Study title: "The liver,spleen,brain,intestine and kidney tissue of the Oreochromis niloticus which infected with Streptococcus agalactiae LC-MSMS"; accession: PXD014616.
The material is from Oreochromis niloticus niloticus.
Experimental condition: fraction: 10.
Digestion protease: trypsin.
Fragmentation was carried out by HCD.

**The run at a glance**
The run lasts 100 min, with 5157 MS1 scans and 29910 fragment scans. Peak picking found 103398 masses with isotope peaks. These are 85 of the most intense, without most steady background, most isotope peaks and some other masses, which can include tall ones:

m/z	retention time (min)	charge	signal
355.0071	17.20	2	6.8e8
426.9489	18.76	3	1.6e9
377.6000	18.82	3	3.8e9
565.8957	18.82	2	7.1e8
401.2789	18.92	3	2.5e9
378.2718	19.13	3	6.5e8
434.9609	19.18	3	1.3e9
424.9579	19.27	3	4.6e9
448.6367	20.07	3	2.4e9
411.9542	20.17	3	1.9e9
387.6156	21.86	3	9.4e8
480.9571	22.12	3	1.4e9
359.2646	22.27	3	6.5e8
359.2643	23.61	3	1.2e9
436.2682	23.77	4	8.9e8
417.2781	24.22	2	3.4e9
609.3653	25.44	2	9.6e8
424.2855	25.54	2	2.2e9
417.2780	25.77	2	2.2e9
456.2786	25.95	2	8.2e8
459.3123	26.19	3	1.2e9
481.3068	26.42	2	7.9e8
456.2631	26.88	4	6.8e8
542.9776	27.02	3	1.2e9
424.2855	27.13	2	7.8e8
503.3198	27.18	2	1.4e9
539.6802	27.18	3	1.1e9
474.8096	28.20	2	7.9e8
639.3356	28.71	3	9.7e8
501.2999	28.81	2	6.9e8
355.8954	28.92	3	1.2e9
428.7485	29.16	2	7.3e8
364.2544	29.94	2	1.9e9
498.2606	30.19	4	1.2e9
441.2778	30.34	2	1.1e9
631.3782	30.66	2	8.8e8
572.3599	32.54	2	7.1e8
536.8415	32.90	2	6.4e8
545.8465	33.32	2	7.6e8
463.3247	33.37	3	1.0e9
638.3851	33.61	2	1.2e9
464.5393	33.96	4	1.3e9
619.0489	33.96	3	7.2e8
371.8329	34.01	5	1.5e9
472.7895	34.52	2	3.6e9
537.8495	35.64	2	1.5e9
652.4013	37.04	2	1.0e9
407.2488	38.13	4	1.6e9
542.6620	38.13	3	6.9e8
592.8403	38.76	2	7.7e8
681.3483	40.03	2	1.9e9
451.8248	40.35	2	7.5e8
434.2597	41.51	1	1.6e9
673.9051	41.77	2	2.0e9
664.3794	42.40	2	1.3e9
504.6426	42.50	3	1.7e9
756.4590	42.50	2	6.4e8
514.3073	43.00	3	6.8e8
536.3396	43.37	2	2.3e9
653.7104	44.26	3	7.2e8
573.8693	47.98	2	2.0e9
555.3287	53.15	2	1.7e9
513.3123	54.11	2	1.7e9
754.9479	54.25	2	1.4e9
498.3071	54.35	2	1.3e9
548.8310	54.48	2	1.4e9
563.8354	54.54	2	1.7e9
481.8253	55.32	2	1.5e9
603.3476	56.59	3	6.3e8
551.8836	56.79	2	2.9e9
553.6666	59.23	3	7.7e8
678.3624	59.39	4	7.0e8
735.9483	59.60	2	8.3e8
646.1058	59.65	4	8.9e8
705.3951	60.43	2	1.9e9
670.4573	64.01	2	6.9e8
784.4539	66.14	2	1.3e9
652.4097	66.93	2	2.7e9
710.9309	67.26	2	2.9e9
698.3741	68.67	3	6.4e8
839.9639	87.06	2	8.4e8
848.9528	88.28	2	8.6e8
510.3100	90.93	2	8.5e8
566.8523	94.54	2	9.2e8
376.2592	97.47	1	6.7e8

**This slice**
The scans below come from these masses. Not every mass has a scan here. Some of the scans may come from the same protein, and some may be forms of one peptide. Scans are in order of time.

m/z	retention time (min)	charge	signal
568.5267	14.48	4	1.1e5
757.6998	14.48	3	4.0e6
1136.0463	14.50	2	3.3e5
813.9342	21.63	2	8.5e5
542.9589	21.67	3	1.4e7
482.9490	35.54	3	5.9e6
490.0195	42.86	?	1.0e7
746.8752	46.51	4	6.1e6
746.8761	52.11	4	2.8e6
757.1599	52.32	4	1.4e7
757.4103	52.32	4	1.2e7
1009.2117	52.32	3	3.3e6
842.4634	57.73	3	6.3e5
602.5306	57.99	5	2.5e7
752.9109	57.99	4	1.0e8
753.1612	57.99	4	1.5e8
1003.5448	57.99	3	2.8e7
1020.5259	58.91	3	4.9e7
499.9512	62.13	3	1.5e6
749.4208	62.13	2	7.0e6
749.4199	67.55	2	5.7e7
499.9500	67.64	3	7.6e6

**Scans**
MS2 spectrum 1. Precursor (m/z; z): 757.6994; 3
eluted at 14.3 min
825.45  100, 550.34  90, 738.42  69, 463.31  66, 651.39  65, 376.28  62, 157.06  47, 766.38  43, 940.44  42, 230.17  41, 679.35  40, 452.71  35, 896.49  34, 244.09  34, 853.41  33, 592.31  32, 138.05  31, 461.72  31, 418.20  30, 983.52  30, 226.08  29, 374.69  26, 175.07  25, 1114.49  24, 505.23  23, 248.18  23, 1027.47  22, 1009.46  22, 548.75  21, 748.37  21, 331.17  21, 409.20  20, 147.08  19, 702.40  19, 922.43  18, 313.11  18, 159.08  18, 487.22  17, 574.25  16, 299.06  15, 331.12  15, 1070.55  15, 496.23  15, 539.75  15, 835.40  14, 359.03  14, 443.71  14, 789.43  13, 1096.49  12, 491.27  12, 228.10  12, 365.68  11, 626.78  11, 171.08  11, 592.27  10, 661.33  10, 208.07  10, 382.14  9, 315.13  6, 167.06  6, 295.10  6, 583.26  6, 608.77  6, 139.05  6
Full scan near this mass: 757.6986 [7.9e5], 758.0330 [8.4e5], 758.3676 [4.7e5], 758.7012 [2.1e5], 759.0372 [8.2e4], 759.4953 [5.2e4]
Match: [TMT6plex]-TSSSSSSSSSSSSASSTSSK[TMT6plex] (prob. 0.99)
Peak annotations: 825.45 [y6] | 550.34 [y3] | 738.42 [y5] | 463.31 [y2] | 651.39 [y4] | 376.28 [y1] | 157.06 [internal SS-H2O] | 766.38 [b6] | 940.44 [b8] | 230.17 [cleaved tag] | 679.35 [b5] | 896.49 [y7] | 853.41 [b7] | 592.31 [b4] | 983.52 [y8] | 175.07 [internal SS] | 1027.47 [b9] | 1009.46 [b9-H2O] | 748.37 [b6-H2O] | 147.08 [internal SS-CO] | 922.43 [b8-H2O] | 159.08 [internal SA] | 1070.55 [y9] | 835.40 [b7-H2O] | 1096.49 [b10-H2O] | 661.33 [b5-H2O]

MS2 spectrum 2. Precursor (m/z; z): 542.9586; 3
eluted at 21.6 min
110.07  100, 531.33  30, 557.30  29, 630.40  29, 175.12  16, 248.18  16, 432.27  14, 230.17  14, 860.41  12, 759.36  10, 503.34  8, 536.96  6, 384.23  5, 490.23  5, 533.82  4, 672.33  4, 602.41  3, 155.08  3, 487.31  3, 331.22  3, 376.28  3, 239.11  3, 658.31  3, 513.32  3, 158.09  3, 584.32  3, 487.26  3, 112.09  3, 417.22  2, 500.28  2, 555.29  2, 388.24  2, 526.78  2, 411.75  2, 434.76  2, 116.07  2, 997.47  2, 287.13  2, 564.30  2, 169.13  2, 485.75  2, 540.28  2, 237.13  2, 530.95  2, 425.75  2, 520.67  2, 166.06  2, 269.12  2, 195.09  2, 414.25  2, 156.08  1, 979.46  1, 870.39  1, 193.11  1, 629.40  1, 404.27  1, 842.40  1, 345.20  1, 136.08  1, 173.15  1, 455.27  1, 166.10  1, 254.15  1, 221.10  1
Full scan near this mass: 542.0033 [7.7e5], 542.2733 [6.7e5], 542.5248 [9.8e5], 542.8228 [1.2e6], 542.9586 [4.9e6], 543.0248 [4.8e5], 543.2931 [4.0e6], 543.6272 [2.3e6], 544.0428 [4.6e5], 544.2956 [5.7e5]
Match: [TMT6plex]-TTVVHTSDGPVER (prob. 0.99)
Peak annotations: 110.07 [imm H] | 531.33 [b3] | 557.30 [y5] | 630.40 [b4] | 175.12 [y1] | 432.27 [b2] | 230.17 [cleaved tag] | 860.41 [y8] | 759.36 [y7] | 503.34 [a3] | 536.96 [p-H2O+++] | 384.23 [b5++] | 490.23 [y9-H2O++] | 672.33 [y6] | 602.41 [a4] | 155.08 [internal GP] | 331.22 [b1] | 239.11 [internal HT] | 513.32 [b3-H2O] | 158.09 [y1-NH3] | 112.09 [imm R-NH3] | 500.28 [y4] | 555.29 [b9-H2O++] | 526.78 [b8-H2O++] | 434.76 [b6++] | 997.47 [y9] | 287.13 [y2-NH3] | 564.30 [b9++] | 540.28 [y5-NH3] | 237.13 [internal VH] | 425.75 [b6-H2O++] | 414.25 [b2-H2O] | 979.46 [y9-H2O] | 404.27 [a2] | 842.40 [y8-H2O] | 254.15 [internal GPV] | 221.10 [internal HT-H2O]

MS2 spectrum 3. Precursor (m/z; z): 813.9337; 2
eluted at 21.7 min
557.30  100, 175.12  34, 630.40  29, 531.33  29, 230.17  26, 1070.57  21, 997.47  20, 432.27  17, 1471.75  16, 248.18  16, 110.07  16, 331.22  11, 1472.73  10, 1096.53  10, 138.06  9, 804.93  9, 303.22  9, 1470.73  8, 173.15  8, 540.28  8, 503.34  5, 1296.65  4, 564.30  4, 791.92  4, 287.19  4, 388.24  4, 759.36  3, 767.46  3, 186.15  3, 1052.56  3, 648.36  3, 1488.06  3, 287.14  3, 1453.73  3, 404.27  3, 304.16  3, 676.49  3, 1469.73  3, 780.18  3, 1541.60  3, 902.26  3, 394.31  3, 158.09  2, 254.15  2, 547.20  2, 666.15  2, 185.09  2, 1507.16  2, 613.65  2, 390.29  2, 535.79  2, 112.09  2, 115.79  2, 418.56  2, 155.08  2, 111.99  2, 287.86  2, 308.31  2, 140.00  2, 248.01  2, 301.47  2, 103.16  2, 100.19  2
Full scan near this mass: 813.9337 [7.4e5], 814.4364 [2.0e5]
The same neutral mass as scan 2, in a different charge state and at about the same time. Shared peaks include scan 2's b2, b3, b4, b9++, y1, y5, y7 and y9.
Match: [TMT6plex]-TTVVHTSDGPVER (prob. 0.99)
Peak annotations: 557.30 [y5] | 175.12 [y1] | 630.40 [b4] | 531.33 [b3] | 230.17 [cleaved tag] | 1070.57 [b8] | 997.47 [y9] | 432.27 [b2] | 110.07 [imm H] | 331.22 [b1] | 1096.53 [y10] | 804.93 [p-H2O++] | 303.22 [a1] | 540.28 [y5-NH3] | 503.34 [a3] | 1296.65 [y12] | 564.30 [b9++] | 759.36 [y7] | 767.46 [b5] | 1052.56 [b8-H2O] | 287.14 [y2-NH3] | 404.27 [a2] | 304.16 [y2] | 158.09 [y1-NH3] | 254.15 [internal GPV] | 535.79 [b8++] | 112.09 [imm R-NH3] | 155.08 [internal GP]

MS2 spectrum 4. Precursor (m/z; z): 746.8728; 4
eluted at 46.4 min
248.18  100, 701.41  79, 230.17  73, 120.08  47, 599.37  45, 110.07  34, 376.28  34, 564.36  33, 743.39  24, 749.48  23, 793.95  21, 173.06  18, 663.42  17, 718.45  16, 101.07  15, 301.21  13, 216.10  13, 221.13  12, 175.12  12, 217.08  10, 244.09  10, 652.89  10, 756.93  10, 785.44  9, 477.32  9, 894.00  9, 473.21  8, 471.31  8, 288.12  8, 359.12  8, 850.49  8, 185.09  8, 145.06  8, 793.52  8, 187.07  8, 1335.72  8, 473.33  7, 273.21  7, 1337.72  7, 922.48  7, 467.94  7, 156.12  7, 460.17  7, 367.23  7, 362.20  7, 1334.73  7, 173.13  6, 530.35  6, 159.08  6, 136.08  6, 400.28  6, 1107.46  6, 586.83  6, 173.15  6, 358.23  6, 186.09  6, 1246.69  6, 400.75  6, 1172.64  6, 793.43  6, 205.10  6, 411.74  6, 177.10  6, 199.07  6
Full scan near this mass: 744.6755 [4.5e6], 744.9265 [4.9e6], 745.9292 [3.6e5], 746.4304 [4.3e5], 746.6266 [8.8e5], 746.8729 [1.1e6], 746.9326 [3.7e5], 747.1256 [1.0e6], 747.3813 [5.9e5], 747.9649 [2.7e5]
Match: [TMT6plex]-GDADTFGFGGGSQSLGQPSTSHVSTK[TMT6plex] selected as M+1 (prob. 0.45); or [TMT6plex]-GDADTFGFGGGSQ[Deamidated]SLGQPSTSHVSTK[TMT6plex] (prob. 0.05); or [TMT6plex]-GDADTFGFGGGSQSLGQ[Deamidated]PSTSHVSTK[TMT6plex] (prob. 0.05)
A deamidated peptide is hard to tell from a heavier isotope of the unmodified one.
Peak annotations, taking the likeliest candidate: 230.17 [cleaved tag] | 120.08 [imm F] | 110.07 [imm H] | 376.28 [y1] | 564.36 [y3] | 663.42 [y4] | 101.07 [imm Q] | 477.32 [y2] | 288.12 [internal ADT] | 586.83 [y9++] | 400.75 [y5++] | 1172.64 [y9]

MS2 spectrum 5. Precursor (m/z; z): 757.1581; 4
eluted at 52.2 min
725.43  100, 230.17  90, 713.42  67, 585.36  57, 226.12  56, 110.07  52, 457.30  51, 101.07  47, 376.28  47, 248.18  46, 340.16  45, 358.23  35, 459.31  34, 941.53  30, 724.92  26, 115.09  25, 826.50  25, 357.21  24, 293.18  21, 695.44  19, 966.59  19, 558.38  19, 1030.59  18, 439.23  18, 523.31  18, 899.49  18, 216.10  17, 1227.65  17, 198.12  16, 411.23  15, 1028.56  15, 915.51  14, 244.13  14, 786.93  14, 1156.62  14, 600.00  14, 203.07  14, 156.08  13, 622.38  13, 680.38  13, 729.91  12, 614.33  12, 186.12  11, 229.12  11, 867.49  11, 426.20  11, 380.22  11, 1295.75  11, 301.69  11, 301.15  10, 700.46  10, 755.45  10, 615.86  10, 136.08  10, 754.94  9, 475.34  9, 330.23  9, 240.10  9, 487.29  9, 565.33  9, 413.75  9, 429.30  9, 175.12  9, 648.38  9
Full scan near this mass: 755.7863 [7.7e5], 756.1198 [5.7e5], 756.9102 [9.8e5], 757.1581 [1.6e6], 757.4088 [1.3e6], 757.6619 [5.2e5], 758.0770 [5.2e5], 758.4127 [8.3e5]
Match: [TMT6plex]-QVQQLDSQAPQNVETVGTLHVM[Oxidation]K[TMT6plex] selected as M+1 (prob. 0.98)
Peak annotations: 230.17 [cleaved tag] | 713.42 [b4] | 585.36 [b3] | 226.12 [internal PQ] | 110.07 [imm H] | 457.30 [b2] | 101.07 [imm Q] | 376.28 [y1] | 340.16 [internal PQN] | 358.23 [b1] | 459.31 [y2-CH4SO] | 941.53 [b6] | 826.50 [b5] | 695.44 [y4-CH4SO] | 966.59 [y7-CH4SO] | 558.38 [y3-CH4SO] | 1030.59 [y7] | 439.23 [internal PQNV] | 523.31 [y2] | 899.49 [y14++] | 216.10 [internal SQ] | 1227.65 [b9] | 198.12 [internal PQ-CO] | 1028.56 [b7] | 786.93 [y12++] | 1156.62 [b8] | 600.00 [y14+++] | 203.07 [internal DS] | 622.38 [y3] | 680.38 [y10++] | 729.91 [y11++] | 229.12 [internal LD] | 867.49 [y14-CH4SO++] | 380.22 [y4++] | 1295.75 [y10-CH4SO] | 615.86 [y9++] | 754.94 [y12-CH4SO++] | 330.23 [a1] | 487.29 [y6++] | 565.33 [y8++] | 429.30 [a2] | 648.38 [y10-CH4SO++]

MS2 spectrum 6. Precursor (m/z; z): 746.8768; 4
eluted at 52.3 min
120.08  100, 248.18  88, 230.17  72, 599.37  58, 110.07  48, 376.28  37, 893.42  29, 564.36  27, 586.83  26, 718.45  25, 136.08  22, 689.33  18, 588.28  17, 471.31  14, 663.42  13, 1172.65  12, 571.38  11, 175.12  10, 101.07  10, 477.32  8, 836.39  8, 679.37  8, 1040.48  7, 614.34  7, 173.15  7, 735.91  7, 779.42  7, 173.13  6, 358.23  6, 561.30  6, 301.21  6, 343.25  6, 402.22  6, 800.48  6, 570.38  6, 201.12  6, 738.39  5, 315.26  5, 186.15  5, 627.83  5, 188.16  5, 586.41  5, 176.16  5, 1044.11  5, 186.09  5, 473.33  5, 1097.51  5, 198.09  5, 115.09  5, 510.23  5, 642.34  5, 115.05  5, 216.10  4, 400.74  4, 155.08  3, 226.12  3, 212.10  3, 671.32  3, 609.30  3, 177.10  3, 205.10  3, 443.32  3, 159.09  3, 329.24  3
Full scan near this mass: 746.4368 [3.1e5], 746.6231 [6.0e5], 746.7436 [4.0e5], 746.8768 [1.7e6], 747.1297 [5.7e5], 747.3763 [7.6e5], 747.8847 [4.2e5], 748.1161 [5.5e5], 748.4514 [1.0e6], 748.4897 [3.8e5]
Match: [TMT6plex]-GDADTFGFGGGSQSLGQPSTSHVSTK[TMT6plex] selected as M+1 (prob. 0.98)
Peak annotations: 120.08 [imm F] | 230.17 [cleaved tag] | 110.07 [imm H] | 376.28 [y1] | 893.42 [b7] | 564.36 [y3] | 586.83 [y9++] | 689.33 [b5] | 588.28 [b4] | 663.42 [y4] | 1172.65 [y9] | 101.07 [imm Q] | 477.32 [y2] | 836.39 [b6] | 679.37 [y11++] | 1040.48 [b8] | 735.91 [y12++] | 779.42 [y13++] | 173.13 [internal SL-CO] | 402.22 [b2] | 800.48 [y5] | 201.12 [internal SL] | 186.09 [internal GQ] | 1097.51 [b9] | 198.09 [internal SQ-H2O] | 510.23 [internal PSTSH] | 642.34 [y10-NH3++] | 115.05 [internal GG] | 216.10 [internal SQ] | 400.74 [y5++] | 226.12 [internal QP] | 671.32 [b5-H2O] | 609.30 [internal PSTSHV] | 177.10 [internal FG-CO] | 205.10 [internal FG]

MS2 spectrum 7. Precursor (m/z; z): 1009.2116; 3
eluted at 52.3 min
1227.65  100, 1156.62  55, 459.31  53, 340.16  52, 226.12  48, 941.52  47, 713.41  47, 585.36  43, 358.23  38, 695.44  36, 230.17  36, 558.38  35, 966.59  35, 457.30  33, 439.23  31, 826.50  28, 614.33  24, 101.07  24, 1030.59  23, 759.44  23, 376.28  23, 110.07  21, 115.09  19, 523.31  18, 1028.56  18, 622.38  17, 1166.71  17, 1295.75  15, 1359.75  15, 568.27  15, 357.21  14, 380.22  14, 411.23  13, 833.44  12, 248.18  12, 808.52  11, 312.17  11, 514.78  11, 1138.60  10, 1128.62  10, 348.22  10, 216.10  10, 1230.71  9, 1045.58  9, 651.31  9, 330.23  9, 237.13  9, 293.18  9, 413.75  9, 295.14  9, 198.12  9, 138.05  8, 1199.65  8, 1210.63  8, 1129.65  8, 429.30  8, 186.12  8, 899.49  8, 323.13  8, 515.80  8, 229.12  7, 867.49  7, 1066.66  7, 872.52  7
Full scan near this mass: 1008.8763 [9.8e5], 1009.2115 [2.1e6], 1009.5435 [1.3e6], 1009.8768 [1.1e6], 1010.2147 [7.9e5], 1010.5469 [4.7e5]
Match: [TMT6plex]-QVQQLDSQAPQNVETVGTLHVM[Oxidation]K[TMT6plex] selected as M+1 (prob. 0.99)
Peak annotations: 1227.65 [b9] | 1156.62 [b8] | 459.31 [y2-CH4SO] | 340.16 [internal PQN] | 226.12 [internal PQ] | 941.52 [b6] | 713.41 [b4] | 585.36 [b3] | 358.23 [b1] | 695.44 [y4-CH4SO] | 230.17 [cleaved tag] | 558.38 [y3-CH4SO] | 966.59 [y7-CH4SO] | 457.30 [b2] | 439.23 [internal PQNV] | 826.50 [b5] | 101.07 [imm Q] | 1030.59 [y7] | 759.44 [y4] | 376.28 [y1] | 110.07 [imm H] | 523.31 [y2] | 1028.56 [b7] | 622.38 [y3] | 1166.71 [y9-CH4SO] | 1295.75 [y10-CH4SO] | 1359.75 [y10] | 568.27 [internal PQNVE] | 380.22 [y4++] | 808.52 [y5-CH4SO] | 1138.60 [b8-H2O] | 1128.62 [a8] | 348.22 [y4-CH4SO++] | 216.10 [internal SQ] | 1230.71 [y9] | 330.23 [a1] | 237.13 [internal HV] | 198.12 [internal PQ-CO] | 1199.65 [a9] | 1210.63 [b9-NH3] | 1129.65 [y8] | 429.30 [a2] | 899.49 [y14++] | 515.80 [y7++] | 229.12 [internal LD] | 867.49 [y14-CH4SO++] | 872.52 [y5]

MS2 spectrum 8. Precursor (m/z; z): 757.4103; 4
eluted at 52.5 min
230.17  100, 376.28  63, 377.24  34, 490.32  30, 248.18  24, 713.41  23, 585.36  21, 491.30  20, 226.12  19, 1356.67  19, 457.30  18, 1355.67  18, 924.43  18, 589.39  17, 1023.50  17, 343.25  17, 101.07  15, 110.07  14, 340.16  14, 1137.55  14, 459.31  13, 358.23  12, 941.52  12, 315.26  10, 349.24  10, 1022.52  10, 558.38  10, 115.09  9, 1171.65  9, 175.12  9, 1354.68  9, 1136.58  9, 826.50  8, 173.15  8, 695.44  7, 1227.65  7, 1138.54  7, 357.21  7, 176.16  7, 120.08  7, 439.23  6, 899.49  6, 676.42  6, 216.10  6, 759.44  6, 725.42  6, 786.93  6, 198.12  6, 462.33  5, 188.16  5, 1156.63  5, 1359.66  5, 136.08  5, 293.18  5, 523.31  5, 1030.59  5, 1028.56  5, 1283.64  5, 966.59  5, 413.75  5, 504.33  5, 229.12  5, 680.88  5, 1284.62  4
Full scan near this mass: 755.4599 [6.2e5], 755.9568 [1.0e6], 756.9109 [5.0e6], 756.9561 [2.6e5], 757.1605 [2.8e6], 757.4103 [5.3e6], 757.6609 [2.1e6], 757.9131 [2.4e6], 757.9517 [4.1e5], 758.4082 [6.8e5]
Match: [TMT6plex]-QVQQLDSQAPQNVETVGTLHVM[Oxidation]K[TMT6plex] selected as M+2 (prob. 0.98)
Peak annotations: 230.17 [cleaved tag] | 376.28 [y1] | 713.41 [b4] | 585.36 [b3] | 457.30 [b2] | 101.07 [imm Q] | 110.07 [imm H] | 340.16 [internal PQN] | 459.31 [y2-CH4SO] | 358.23 [b1] | 941.52 [b6] | 558.38 [y3-CH4SO] | 826.50 [b5] | 695.44 [y4-CH4SO] | 1227.65 [b9] | 439.23 [internal PQNV] | 899.49 [y14++] | 759.44 [y4] | 786.93 [y12++] | 523.31 [y2] | 1030.59 [y7] | 1028.56 [b7] | 966.59 [y7-CH4SO]

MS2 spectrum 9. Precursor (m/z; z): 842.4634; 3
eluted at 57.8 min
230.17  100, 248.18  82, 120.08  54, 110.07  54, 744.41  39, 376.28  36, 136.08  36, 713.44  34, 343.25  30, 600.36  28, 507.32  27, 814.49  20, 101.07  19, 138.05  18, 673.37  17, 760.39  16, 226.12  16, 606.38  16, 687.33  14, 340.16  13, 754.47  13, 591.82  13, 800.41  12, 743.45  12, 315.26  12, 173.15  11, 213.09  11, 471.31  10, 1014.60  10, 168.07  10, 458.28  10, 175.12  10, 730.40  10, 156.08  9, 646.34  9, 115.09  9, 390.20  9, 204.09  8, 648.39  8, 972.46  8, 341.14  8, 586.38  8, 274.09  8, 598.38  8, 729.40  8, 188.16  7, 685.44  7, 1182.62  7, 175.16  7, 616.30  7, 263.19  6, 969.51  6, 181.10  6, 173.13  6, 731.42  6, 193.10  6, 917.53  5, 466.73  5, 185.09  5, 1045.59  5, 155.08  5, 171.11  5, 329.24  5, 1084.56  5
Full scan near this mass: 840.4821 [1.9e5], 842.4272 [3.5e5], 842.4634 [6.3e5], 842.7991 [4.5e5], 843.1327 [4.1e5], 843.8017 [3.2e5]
Match: [TMT6plex]-LDSQAPQNVETVGTLHVMK[TMT6plex] (prob. 0.99)
Peak annotations: 230.17 [cleaved tag] | 110.07 [imm H] | 744.41 [b5] | 376.28 [y1] | 343.25 [b1] | 507.32 [y2] | 101.07 [imm Q] | 673.37 [b4] | 606.38 [y3] | 340.16 [internal PQN] | 743.45 [y4] | 315.26 [a1] | 1014.60 [y7] | 458.28 [b2] | 1182.62 [b9] | 969.51 [b7]

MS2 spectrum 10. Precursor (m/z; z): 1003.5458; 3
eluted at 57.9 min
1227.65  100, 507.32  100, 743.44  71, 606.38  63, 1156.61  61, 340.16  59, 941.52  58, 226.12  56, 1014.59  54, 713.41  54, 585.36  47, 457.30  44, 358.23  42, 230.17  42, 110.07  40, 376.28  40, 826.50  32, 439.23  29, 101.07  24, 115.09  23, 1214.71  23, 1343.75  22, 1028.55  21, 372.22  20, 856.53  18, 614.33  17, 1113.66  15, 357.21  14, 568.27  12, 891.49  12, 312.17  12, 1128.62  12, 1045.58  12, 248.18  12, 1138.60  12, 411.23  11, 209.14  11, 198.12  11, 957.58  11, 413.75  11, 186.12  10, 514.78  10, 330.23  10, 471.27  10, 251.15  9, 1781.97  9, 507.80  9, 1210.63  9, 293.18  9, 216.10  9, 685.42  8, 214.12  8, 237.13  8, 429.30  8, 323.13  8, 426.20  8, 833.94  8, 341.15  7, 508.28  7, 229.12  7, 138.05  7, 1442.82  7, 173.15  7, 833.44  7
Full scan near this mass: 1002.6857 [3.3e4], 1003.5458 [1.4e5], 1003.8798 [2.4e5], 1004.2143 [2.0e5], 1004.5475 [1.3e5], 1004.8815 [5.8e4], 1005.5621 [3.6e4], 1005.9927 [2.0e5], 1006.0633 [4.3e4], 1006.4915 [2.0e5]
Relative to scan 9, the neutral mass is about 483.25 Da heavier. Shared peaks include that scan's y1, y2, y3, y4 and y7. Shifted by that mass: that scan's b1 to 826.50 (b5 here), b2 to 941.52 (b6 here), b4 to 1156.61 (b8 here), b5 to 1227.65 (b9 here).
Match: [TMT6plex]-QVQQLDSQAPQNVETVGTLHVMK[TMT6plex] (prob. 0.99)
Peak annotations: 1227.65 [b9] | 507.32 [y2] | 743.44 [y4] | 606.38 [y3] | 1156.61 [b8] | 340.16 [internal PQN] | 941.52 [b6] | 226.12 [internal PQ] | 1014.59 [y7] | 713.41 [b4] | 585.36 [b3] | 457.30 [b2] | 358.23 [b1] | 230.17 [cleaved tag] | 110.07 [imm H] | 376.28 [y1] | 826.50 [b5] | 439.23 [internal PQNV] | 101.07 [imm Q] | 1214.71 [y9] | 1343.75 [y10] | 1028.55 [b7] | 372.22 [y4++] | 856.53 [y5] | 1113.66 [y8] | 568.27 [internal PQNVE] | 891.49 [y14++] | 1128.62 [a8] | 1138.60 [b8-H2O] | 209.14 [internal HV-CO] | 198.12 [internal PQ-CO] | 957.58 [y6] | 186.12 [internal NV-CO] | 330.23 [a1] | 251.15 [internal LH] | 1781.97 [y14] | 507.80 [y7++] | 1210.63 [b9-NH3] | 216.10 [internal SQ] | 685.42 [a4] | 214.12 [internal NV] | 237.13 [internal HV] | 429.30 [a2] | 229.12 [internal LD] | 1442.82 [y11]

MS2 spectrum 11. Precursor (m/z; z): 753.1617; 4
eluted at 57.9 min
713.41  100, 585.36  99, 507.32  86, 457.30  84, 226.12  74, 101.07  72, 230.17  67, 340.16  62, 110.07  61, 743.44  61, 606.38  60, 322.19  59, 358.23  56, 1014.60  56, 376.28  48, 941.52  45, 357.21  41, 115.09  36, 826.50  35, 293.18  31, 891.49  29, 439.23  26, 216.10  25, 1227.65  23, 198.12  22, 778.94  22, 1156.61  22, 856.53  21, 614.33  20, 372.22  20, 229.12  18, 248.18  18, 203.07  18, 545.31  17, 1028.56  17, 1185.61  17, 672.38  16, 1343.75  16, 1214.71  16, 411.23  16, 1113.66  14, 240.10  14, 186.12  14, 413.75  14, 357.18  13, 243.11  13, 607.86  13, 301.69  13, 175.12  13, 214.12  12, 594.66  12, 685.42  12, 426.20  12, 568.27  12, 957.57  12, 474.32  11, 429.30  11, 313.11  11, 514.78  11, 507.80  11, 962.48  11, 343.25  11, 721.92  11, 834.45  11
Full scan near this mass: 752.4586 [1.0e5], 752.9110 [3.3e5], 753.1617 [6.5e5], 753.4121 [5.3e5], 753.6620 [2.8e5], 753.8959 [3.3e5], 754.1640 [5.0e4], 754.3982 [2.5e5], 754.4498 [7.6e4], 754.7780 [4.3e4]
Match: [TMT6plex]-QVQQLDSQAPQNVETVGTLHVMK[TMT6plex] selected as M+1 (prob. 0.99)
Peak annotations: 713.41 [b4] | 585.36 [b3] | 507.32 [y2] | 457.30 [b2] | 226.12 [internal PQ] | 101.07 [imm Q] | 230.17 [cleaved tag] | 340.16 [internal PQN] | 110.07 [imm H] | 743.44 [y4] | 606.38 [y3] | 358.23 [b1] | 1014.60 [y7] | 376.28 [y1] | 941.52 [b6] | 826.50 [b5] | 891.49 [y14++] | 439.23 [internal PQNV] | 216.10 [internal SQ] | 1227.65 [b9] | 198.12 [internal PQ-CO] | 778.94 [y12++] | 1156.61 [b8] | 856.53 [y5] | 372.22 [y4++] | 229.12 [internal LD] | 203.07 [internal DS] | 1028.56 [b7] | 672.38 [y10++] | 1343.75 [y10] | 1214.71 [y9] | 1113.66 [y8] | 186.12 [internal NV-CO] | 357.18 [internal QLD] | 243.11 [internal QN] | 607.86 [y9++] | 214.12 [internal NV] | 594.66 [y14+++] | 685.42 [a4] | 568.27 [internal PQNVE] | 957.57 [y6] | 429.30 [a2] | 507.80 [y7++] | 721.92 [y11++] | 834.45 [y13-NH3++]

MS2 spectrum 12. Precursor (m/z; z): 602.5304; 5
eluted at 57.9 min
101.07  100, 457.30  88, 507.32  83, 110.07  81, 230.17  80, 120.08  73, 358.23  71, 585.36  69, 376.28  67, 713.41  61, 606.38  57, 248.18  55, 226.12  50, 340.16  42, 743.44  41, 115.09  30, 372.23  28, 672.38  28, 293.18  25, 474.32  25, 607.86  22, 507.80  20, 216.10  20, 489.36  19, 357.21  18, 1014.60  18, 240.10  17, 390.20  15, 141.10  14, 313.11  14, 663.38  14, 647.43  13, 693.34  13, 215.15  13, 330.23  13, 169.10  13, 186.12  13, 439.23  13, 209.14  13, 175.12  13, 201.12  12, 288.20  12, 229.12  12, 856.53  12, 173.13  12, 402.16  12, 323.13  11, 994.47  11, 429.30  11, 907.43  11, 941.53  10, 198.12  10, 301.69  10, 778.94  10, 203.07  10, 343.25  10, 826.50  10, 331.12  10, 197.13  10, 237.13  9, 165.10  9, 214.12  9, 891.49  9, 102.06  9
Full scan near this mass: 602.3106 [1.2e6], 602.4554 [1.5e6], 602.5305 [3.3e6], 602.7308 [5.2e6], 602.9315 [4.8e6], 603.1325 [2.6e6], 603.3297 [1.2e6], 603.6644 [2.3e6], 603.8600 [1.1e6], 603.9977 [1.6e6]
Same neutral mass as scan 10, in a different charge state and at about the same time. Shared peaks include scan 10's y2, y3, y4, y4++, y5, y7, y7++ and y14++.
Match: [TMT6plex]-QVQQLDSQAPQNVETVGTLHVMK[TMT6plex] (prob. 0.99)
Peak annotations: 101.07 [imm Q] | 457.30 [b2] | 507.32 [y2] | 110.07 [imm H] | 230.17 [cleaved tag] | 358.23 [b1] | 585.36 [b3] | 376.28 [y1] | 713.41 [b4] | 606.38 [y3] | 226.12 [internal PQ] | 340.16 [internal PQN] | 743.44 [y4] | 372.23 [y4++] | 672.38 [y10++] | 607.86 [y9++] | 507.80 [y7++] | 216.10 [internal SQ] | 1014.60 [y7] | 141.10 [internal AP-CO] | 313.11 [internal DSQ-H2O] | 663.38 [y10-H2O++] | 330.23 [a1] | 169.10 [internal AP] | 186.12 [internal NV-CO] | 439.23 [internal PQNV] | 209.14 [internal HV-CO] | 201.12 [internal TV] | 229.12 [internal LD] | 856.53 [y5] | 173.13 [internal TV-CO] | 402.16 [internal DSQA] | 429.30 [a2] | 941.53 [b6] | 198.12 [internal PQ-CO] | 778.94 [y12++] | 203.07 [internal DS] | 826.50 [b5] | 331.12 [internal DSQ] | 237.13 [internal HV] | 214.12 [internal NV] | 891.49 [y14++] | 102.06 [imm E]

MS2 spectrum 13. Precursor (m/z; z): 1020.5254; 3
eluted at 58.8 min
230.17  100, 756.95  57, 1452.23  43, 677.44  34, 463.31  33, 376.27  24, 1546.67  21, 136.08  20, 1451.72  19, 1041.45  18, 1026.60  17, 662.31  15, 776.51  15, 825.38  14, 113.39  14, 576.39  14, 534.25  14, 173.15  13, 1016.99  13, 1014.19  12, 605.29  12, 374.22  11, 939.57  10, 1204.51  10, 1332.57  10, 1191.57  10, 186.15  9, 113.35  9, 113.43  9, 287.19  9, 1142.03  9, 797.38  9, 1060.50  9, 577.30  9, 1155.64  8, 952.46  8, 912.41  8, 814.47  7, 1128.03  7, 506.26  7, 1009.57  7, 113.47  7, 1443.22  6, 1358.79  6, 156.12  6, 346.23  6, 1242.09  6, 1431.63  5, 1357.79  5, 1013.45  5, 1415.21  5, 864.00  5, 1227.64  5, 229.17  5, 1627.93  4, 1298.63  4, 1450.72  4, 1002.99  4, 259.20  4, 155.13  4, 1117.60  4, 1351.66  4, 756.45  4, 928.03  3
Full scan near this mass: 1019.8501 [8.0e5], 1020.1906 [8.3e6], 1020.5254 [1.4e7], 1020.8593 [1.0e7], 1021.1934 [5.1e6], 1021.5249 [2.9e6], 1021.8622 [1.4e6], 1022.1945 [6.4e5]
Match: [TMT6plex]-GSC[Carbamidomethyl]AGYSEYQVDK[TMT6plex]ESYVTLSK[TMT6plex] selected as M+1 (prob. 0.99)
Peak annotations: 230.17 [cleaved tag] | 756.95 [y9++] | 677.44 [y4] | 463.31 [y2] | 376.27 [y1] | 1546.67 [b12] | 136.08 [imm Y] | 1041.45 [b8] | 1026.60 [y7] | 662.31 [b5] | 776.51 [y5] | 825.38 [b6] | 576.39 [y3] | 534.25 [b3] | 1016.99 [b14++] | 1014.19 [p-H2O+++] | 605.29 [b4] | 374.22 [b2] | 939.57 [y6] | 1204.51 [b9] | 1332.57 [b10] | 1191.57 [b17++] | 287.19 [b1] | 1142.03 [b16++] | 797.38 [a6] | 1060.50 [b15++] | 577.30 [a4] | 1155.64 [y8] | 952.46 [b13++] | 912.41 [b7] | 814.47 [y10++] | 506.26 [a3] | 1009.57 [y13++] | 346.23 [a2] | 1242.09 [b18++] | 1431.63 [b11] | 1013.45 [a8] | 864.00 [y11++] | 1227.64 [y17++] | 1627.93 [y10] | 1298.63 [b19++] | 259.20 [a1] | 1117.60 [y15++] | 928.03 [y12++]

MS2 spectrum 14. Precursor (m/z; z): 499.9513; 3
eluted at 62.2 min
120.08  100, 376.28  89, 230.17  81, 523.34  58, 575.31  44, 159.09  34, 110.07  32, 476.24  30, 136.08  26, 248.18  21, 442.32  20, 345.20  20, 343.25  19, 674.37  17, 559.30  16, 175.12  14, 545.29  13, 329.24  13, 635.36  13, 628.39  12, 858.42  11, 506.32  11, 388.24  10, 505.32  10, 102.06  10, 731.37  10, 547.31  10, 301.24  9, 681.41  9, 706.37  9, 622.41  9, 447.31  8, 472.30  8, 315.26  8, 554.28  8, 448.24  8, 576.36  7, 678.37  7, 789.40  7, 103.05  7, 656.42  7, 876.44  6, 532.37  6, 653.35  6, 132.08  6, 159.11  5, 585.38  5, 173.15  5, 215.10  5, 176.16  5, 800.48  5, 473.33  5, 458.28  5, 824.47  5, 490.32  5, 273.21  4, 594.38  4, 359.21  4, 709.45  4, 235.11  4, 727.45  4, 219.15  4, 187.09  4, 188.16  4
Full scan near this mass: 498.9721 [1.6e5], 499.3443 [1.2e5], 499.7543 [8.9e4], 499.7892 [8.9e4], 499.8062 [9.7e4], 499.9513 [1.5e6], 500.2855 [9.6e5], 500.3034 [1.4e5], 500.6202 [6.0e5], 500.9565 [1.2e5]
Match: [TMT6plex]-DMVVDSVFK[TMT6plex] (prob. 0.99)
Peak annotations: 120.08 [imm F] | 376.28 [y1] | 230.17 [cleaved tag] | 523.34 [y2] | 575.31 [b3] | 476.24 [b2] | 345.20 [b1] | 674.37 [b4] | 858.42 [b6-H2O] | 506.32 [y2-NH3] | 547.31 [a3] | 622.41 [y3] | 448.24 [a2] | 789.40 [b5] | 876.44 [b6] | 215.10 [internal VD] | 824.47 [y5] | 709.45 [y4]

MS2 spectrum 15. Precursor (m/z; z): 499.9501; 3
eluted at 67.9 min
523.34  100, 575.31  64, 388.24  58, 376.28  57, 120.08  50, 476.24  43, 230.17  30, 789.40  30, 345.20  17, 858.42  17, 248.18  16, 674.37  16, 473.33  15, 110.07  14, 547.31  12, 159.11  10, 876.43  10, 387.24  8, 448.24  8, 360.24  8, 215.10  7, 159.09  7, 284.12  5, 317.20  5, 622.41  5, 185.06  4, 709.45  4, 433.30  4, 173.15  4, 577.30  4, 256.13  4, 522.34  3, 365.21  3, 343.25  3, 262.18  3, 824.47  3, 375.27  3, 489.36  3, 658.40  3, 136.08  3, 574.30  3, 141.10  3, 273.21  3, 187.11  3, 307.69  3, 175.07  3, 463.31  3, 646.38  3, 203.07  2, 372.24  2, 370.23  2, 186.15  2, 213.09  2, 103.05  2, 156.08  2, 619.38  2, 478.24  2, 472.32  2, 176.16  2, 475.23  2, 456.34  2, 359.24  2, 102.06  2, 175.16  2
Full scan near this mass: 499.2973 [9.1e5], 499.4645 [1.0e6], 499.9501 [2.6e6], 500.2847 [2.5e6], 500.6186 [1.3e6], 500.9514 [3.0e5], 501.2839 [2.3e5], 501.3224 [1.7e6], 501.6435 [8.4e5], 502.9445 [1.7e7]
The same precursor as scan 14, but 6 min later. The peaks in common include that scan's b4, b5, b6, y1, y2, y3, y4 and y5.
Match: [TMT6plex]-DMVVDSVFK[TMT6plex] (prob. 0.99)
Peak annotations: 523.34 [y2] | 575.31 [b3] | 376.28 [y1] | 120.08 [imm F] | 476.24 [b2] | 230.17 [cleaved tag] | 789.40 [b5] | 345.20 [b1] | 858.42 [b6-H2O] | 674.37 [b4] | 547.31 [a3] | 159.11 [internal SV-CO] | 876.43 [b6] | 448.24 [a2] | 215.10 [internal VD] | 317.20 [a1] | 622.41 [y3] | 185.06 [internal DS-H2O] | 709.45 [y4] | 262.18 [y2++] | 824.47 [y5] | 187.11 [internal SV] | 175.07 [internal DS-CO] | 646.38 [a4] | 203.07 [internal DS]

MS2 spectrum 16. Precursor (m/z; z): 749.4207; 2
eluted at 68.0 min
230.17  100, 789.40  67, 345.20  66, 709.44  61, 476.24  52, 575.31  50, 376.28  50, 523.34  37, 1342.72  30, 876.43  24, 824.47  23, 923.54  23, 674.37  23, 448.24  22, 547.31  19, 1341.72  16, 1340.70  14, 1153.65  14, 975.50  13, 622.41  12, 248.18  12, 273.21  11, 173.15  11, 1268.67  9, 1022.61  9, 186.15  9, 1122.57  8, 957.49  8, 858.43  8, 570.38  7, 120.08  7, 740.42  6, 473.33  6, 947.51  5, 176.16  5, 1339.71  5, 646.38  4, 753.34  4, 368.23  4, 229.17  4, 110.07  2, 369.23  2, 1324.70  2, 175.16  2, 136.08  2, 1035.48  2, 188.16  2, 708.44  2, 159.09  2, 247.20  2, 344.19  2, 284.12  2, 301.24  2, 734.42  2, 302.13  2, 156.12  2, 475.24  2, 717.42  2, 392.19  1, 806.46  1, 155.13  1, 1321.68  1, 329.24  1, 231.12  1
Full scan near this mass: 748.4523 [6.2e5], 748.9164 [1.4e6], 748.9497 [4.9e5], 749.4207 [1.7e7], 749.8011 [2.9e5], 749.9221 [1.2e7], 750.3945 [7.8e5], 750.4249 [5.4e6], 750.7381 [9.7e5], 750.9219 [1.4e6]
The same neutral mass as scan 15, at another charge and at about the same time. The peaks in common include that scan's b4, b5, b6, y1, y2, y3, y4 and y5.
Match: [TMT6plex]-DMVVDSVFK[TMT6plex] (prob. 0.99)
Peak annotations: 230.17 [cleaved tag] | 789.40 [b5] | 345.20 [b1] | 709.44 [y4] | 476.24 [b2] | 575.31 [b3] | 376.28 [y1] | 523.34 [y2] | 876.43 [b6] | 824.47 [y5] | 923.54 [y6] | 674.37 [b4] | 448.24 [a2] | 547.31 [a3] | 1153.65 [y8] | 975.50 [b7] | 622.41 [y3] | 1022.61 [y7] | 1122.57 [b8] | 957.49 [b7-H2O] | 858.43 [b6-H2O] | 120.08 [imm F] | 740.42 [p-H2O++] | 947.51 [a7] | 646.38 [a4] | 284.12 [internal VDS-H2O] | 302.13 [internal VDS] | 806.46 [y5-H2O] | 231.12 [internal MV]

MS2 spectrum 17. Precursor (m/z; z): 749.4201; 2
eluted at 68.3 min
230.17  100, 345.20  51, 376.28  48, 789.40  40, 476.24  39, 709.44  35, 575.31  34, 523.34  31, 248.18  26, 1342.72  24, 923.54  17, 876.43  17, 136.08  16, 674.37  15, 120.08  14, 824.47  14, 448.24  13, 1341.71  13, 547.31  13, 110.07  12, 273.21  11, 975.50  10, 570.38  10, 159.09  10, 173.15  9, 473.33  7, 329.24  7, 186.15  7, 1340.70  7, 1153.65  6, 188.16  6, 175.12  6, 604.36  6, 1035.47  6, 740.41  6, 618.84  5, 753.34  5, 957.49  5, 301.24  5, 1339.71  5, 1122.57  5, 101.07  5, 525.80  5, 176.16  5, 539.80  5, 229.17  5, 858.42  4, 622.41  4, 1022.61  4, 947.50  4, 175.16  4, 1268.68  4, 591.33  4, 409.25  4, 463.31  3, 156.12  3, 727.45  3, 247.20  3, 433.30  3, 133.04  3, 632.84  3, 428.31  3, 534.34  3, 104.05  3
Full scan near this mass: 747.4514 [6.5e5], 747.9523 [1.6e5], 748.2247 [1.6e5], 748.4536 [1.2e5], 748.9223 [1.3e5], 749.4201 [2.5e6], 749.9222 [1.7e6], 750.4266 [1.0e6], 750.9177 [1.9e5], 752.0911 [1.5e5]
Same precursor as scan 16 and at about the same time. The peaks in common include that scan's y1, y2, y3, y4, y5, y6, y7 and y8.
Match: [TMT6plex]-DMVVDSVFK[TMT6plex] (prob. 0.99)
Peak annotations: 230.17 [cleaved tag] | 345.20 [b1] | 376.28 [y1] | 789.40 [b5] | 476.24 [b2] | 709.44 [y4] | 575.31 [b3] | 523.34 [y2] | 923.54 [y6] | 876.43 [b6] | 674.37 [b4] | 120.08 [imm F] | 824.47 [y5] | 448.24 [a2] | 547.31 [a3] | 975.50 [b7] | 1153.65 [y8] | 740.41 [p-H2O++] | 957.49 [b7-H2O] | 1122.57 [b8] | 858.42 [b6-H2O] | 622.41 [y3] | 1022.61 [y7] | 947.50 [a7] | 104.05 [imm M]

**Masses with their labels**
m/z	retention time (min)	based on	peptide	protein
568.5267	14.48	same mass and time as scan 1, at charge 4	[TMT6plex]-TSSSSSSSSSSSSASSTSSK[TMT6plex]	Fibrinogen alpha/beta/gamma chain coiled coil domain-containing protein (I3K9D2)
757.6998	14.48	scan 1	[TMT6plex]-TSSSSSSSSSSSSASSTSSK[TMT6plex]	Fibrinogen alpha/beta/gamma chain coiled coil domain-containing protein (I3K9D2)
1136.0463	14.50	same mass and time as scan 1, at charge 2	[TMT6plex]-TSSSSSSSSSSSSASSTSSK[TMT6plex]	Fibrinogen alpha/beta/gamma chain coiled coil domain-containing protein (I3K9D2)
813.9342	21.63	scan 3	[TMT6plex]-TTVVHTSDGPVER	Fibrinogen alpha/beta/gamma chain coiled coil domain-containing protein (I3K9D2)
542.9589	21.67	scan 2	[TMT6plex]-TTVVHTSDGPVER	Fibrinogen alpha/beta/gamma chain coiled coil domain-containing protein (I3K9D2)
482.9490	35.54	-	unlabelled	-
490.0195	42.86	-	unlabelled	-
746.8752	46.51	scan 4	[TMT6plex]-GDADTFGFGGGSQSLGQPSTSHVSTK[TMT6plex] selected as M+1 (only a guess)	Fibrinogen alpha/beta/gamma chain coiled coil domain-containing protein (I3K9D2), if the peptide is right
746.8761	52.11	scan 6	[TMT6plex]-GDADTFGFGGGSQSLGQPSTSHVSTK[TMT6plex] selected as M+1	Fibrinogen alpha/beta/gamma chain coiled coil domain-containing protein (I3K9D2)
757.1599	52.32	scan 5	[TMT6plex]-QVQQLDSQAPQNVETVGTLHVM[Oxidation]K[TMT6plex] selected as M+1	Fibrinogen alpha/beta/gamma chain coiled coil domain-containing protein (I3K9D2)
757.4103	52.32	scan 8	[TMT6plex]-QVQQLDSQAPQNVETVGTLHVM[Oxidation]K[TMT6plex] selected as M+2	Fibrinogen alpha/beta/gamma chain coiled coil domain-containing protein (I3K9D2)
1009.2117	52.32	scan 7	[TMT6plex]-QVQQLDSQAPQNVETVGTLHVM[Oxidation]K[TMT6plex] selected as M+1	Fibrinogen alpha/beta/gamma chain coiled coil domain-containing protein (I3K9D2)
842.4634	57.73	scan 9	[TMT6plex]-LDSQAPQNVETVGTLHVMK[TMT6plex]	Fibrinogen alpha/beta/gamma chain coiled coil domain-containing protein (I3K9D2)
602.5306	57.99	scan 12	[TMT6plex]-QVQQLDSQAPQNVETVGTLHVMK[TMT6plex]	Fibrinogen alpha/beta/gamma chain coiled coil domain-containing protein (I3K9D2)
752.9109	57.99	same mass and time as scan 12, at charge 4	[TMT6plex]-QVQQLDSQAPQNVETVGTLHVMK[TMT6plex]	Fibrinogen alpha/beta/gamma chain coiled coil domain-containing protein (I3K9D2)
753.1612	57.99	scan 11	[TMT6plex]-QVQQLDSQAPQNVETVGTLHVMK[TMT6plex] selected as M+1	Fibrinogen alpha/beta/gamma chain coiled coil domain-containing protein (I3K9D2)
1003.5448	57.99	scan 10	[TMT6plex]-QVQQLDSQAPQNVETVGTLHVMK[TMT6plex]	Fibrinogen alpha/beta/gamma chain coiled coil domain-containing protein (I3K9D2)
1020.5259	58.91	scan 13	[TMT6plex]-GSC[Carbamidomethyl]AGYSEYQVDK[TMT6plex]ESYVTLSK[TMT6plex] selected as M+1	Fibrinogen alpha/beta/gamma chain coiled coil domain-containing protein (I3K9D2)
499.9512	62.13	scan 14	[TMT6plex]-DMVVDSVFK[TMT6plex]	Fibrinogen alpha/beta/gamma chain coiled coil domain-containing protein (I3K9D2)
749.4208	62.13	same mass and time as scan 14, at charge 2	[TMT6plex]-DMVVDSVFK[TMT6plex]	Fibrinogen alpha/beta/gamma chain coiled coil domain-containing protein (I3K9D2)
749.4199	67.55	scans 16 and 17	[TMT6plex]-DMVVDSVFK[TMT6plex]	Fibrinogen alpha/beta/gamma chain coiled coil domain-containing protein (I3K9D2)
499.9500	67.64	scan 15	[TMT6plex]-DMVVDSVFK[TMT6plex]	Fibrinogen alpha/beta/gamma chain coiled coil domain-containing protein (I3K9D2)

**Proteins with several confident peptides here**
- Scans 1, 2, 3, 5, 6, 7, 8, 9, 10, 11, 12, 13, 14, 15, 16 and 17: 7 peptides of Fibrinogen alpha/beta/gamma chain coiled coil domain-containing protein (I3K9D2). These scans cover residues 173-216, 222-230, 280-299, 308-333 and 343-355 of its 730 residues. Scan 4 may belong here too.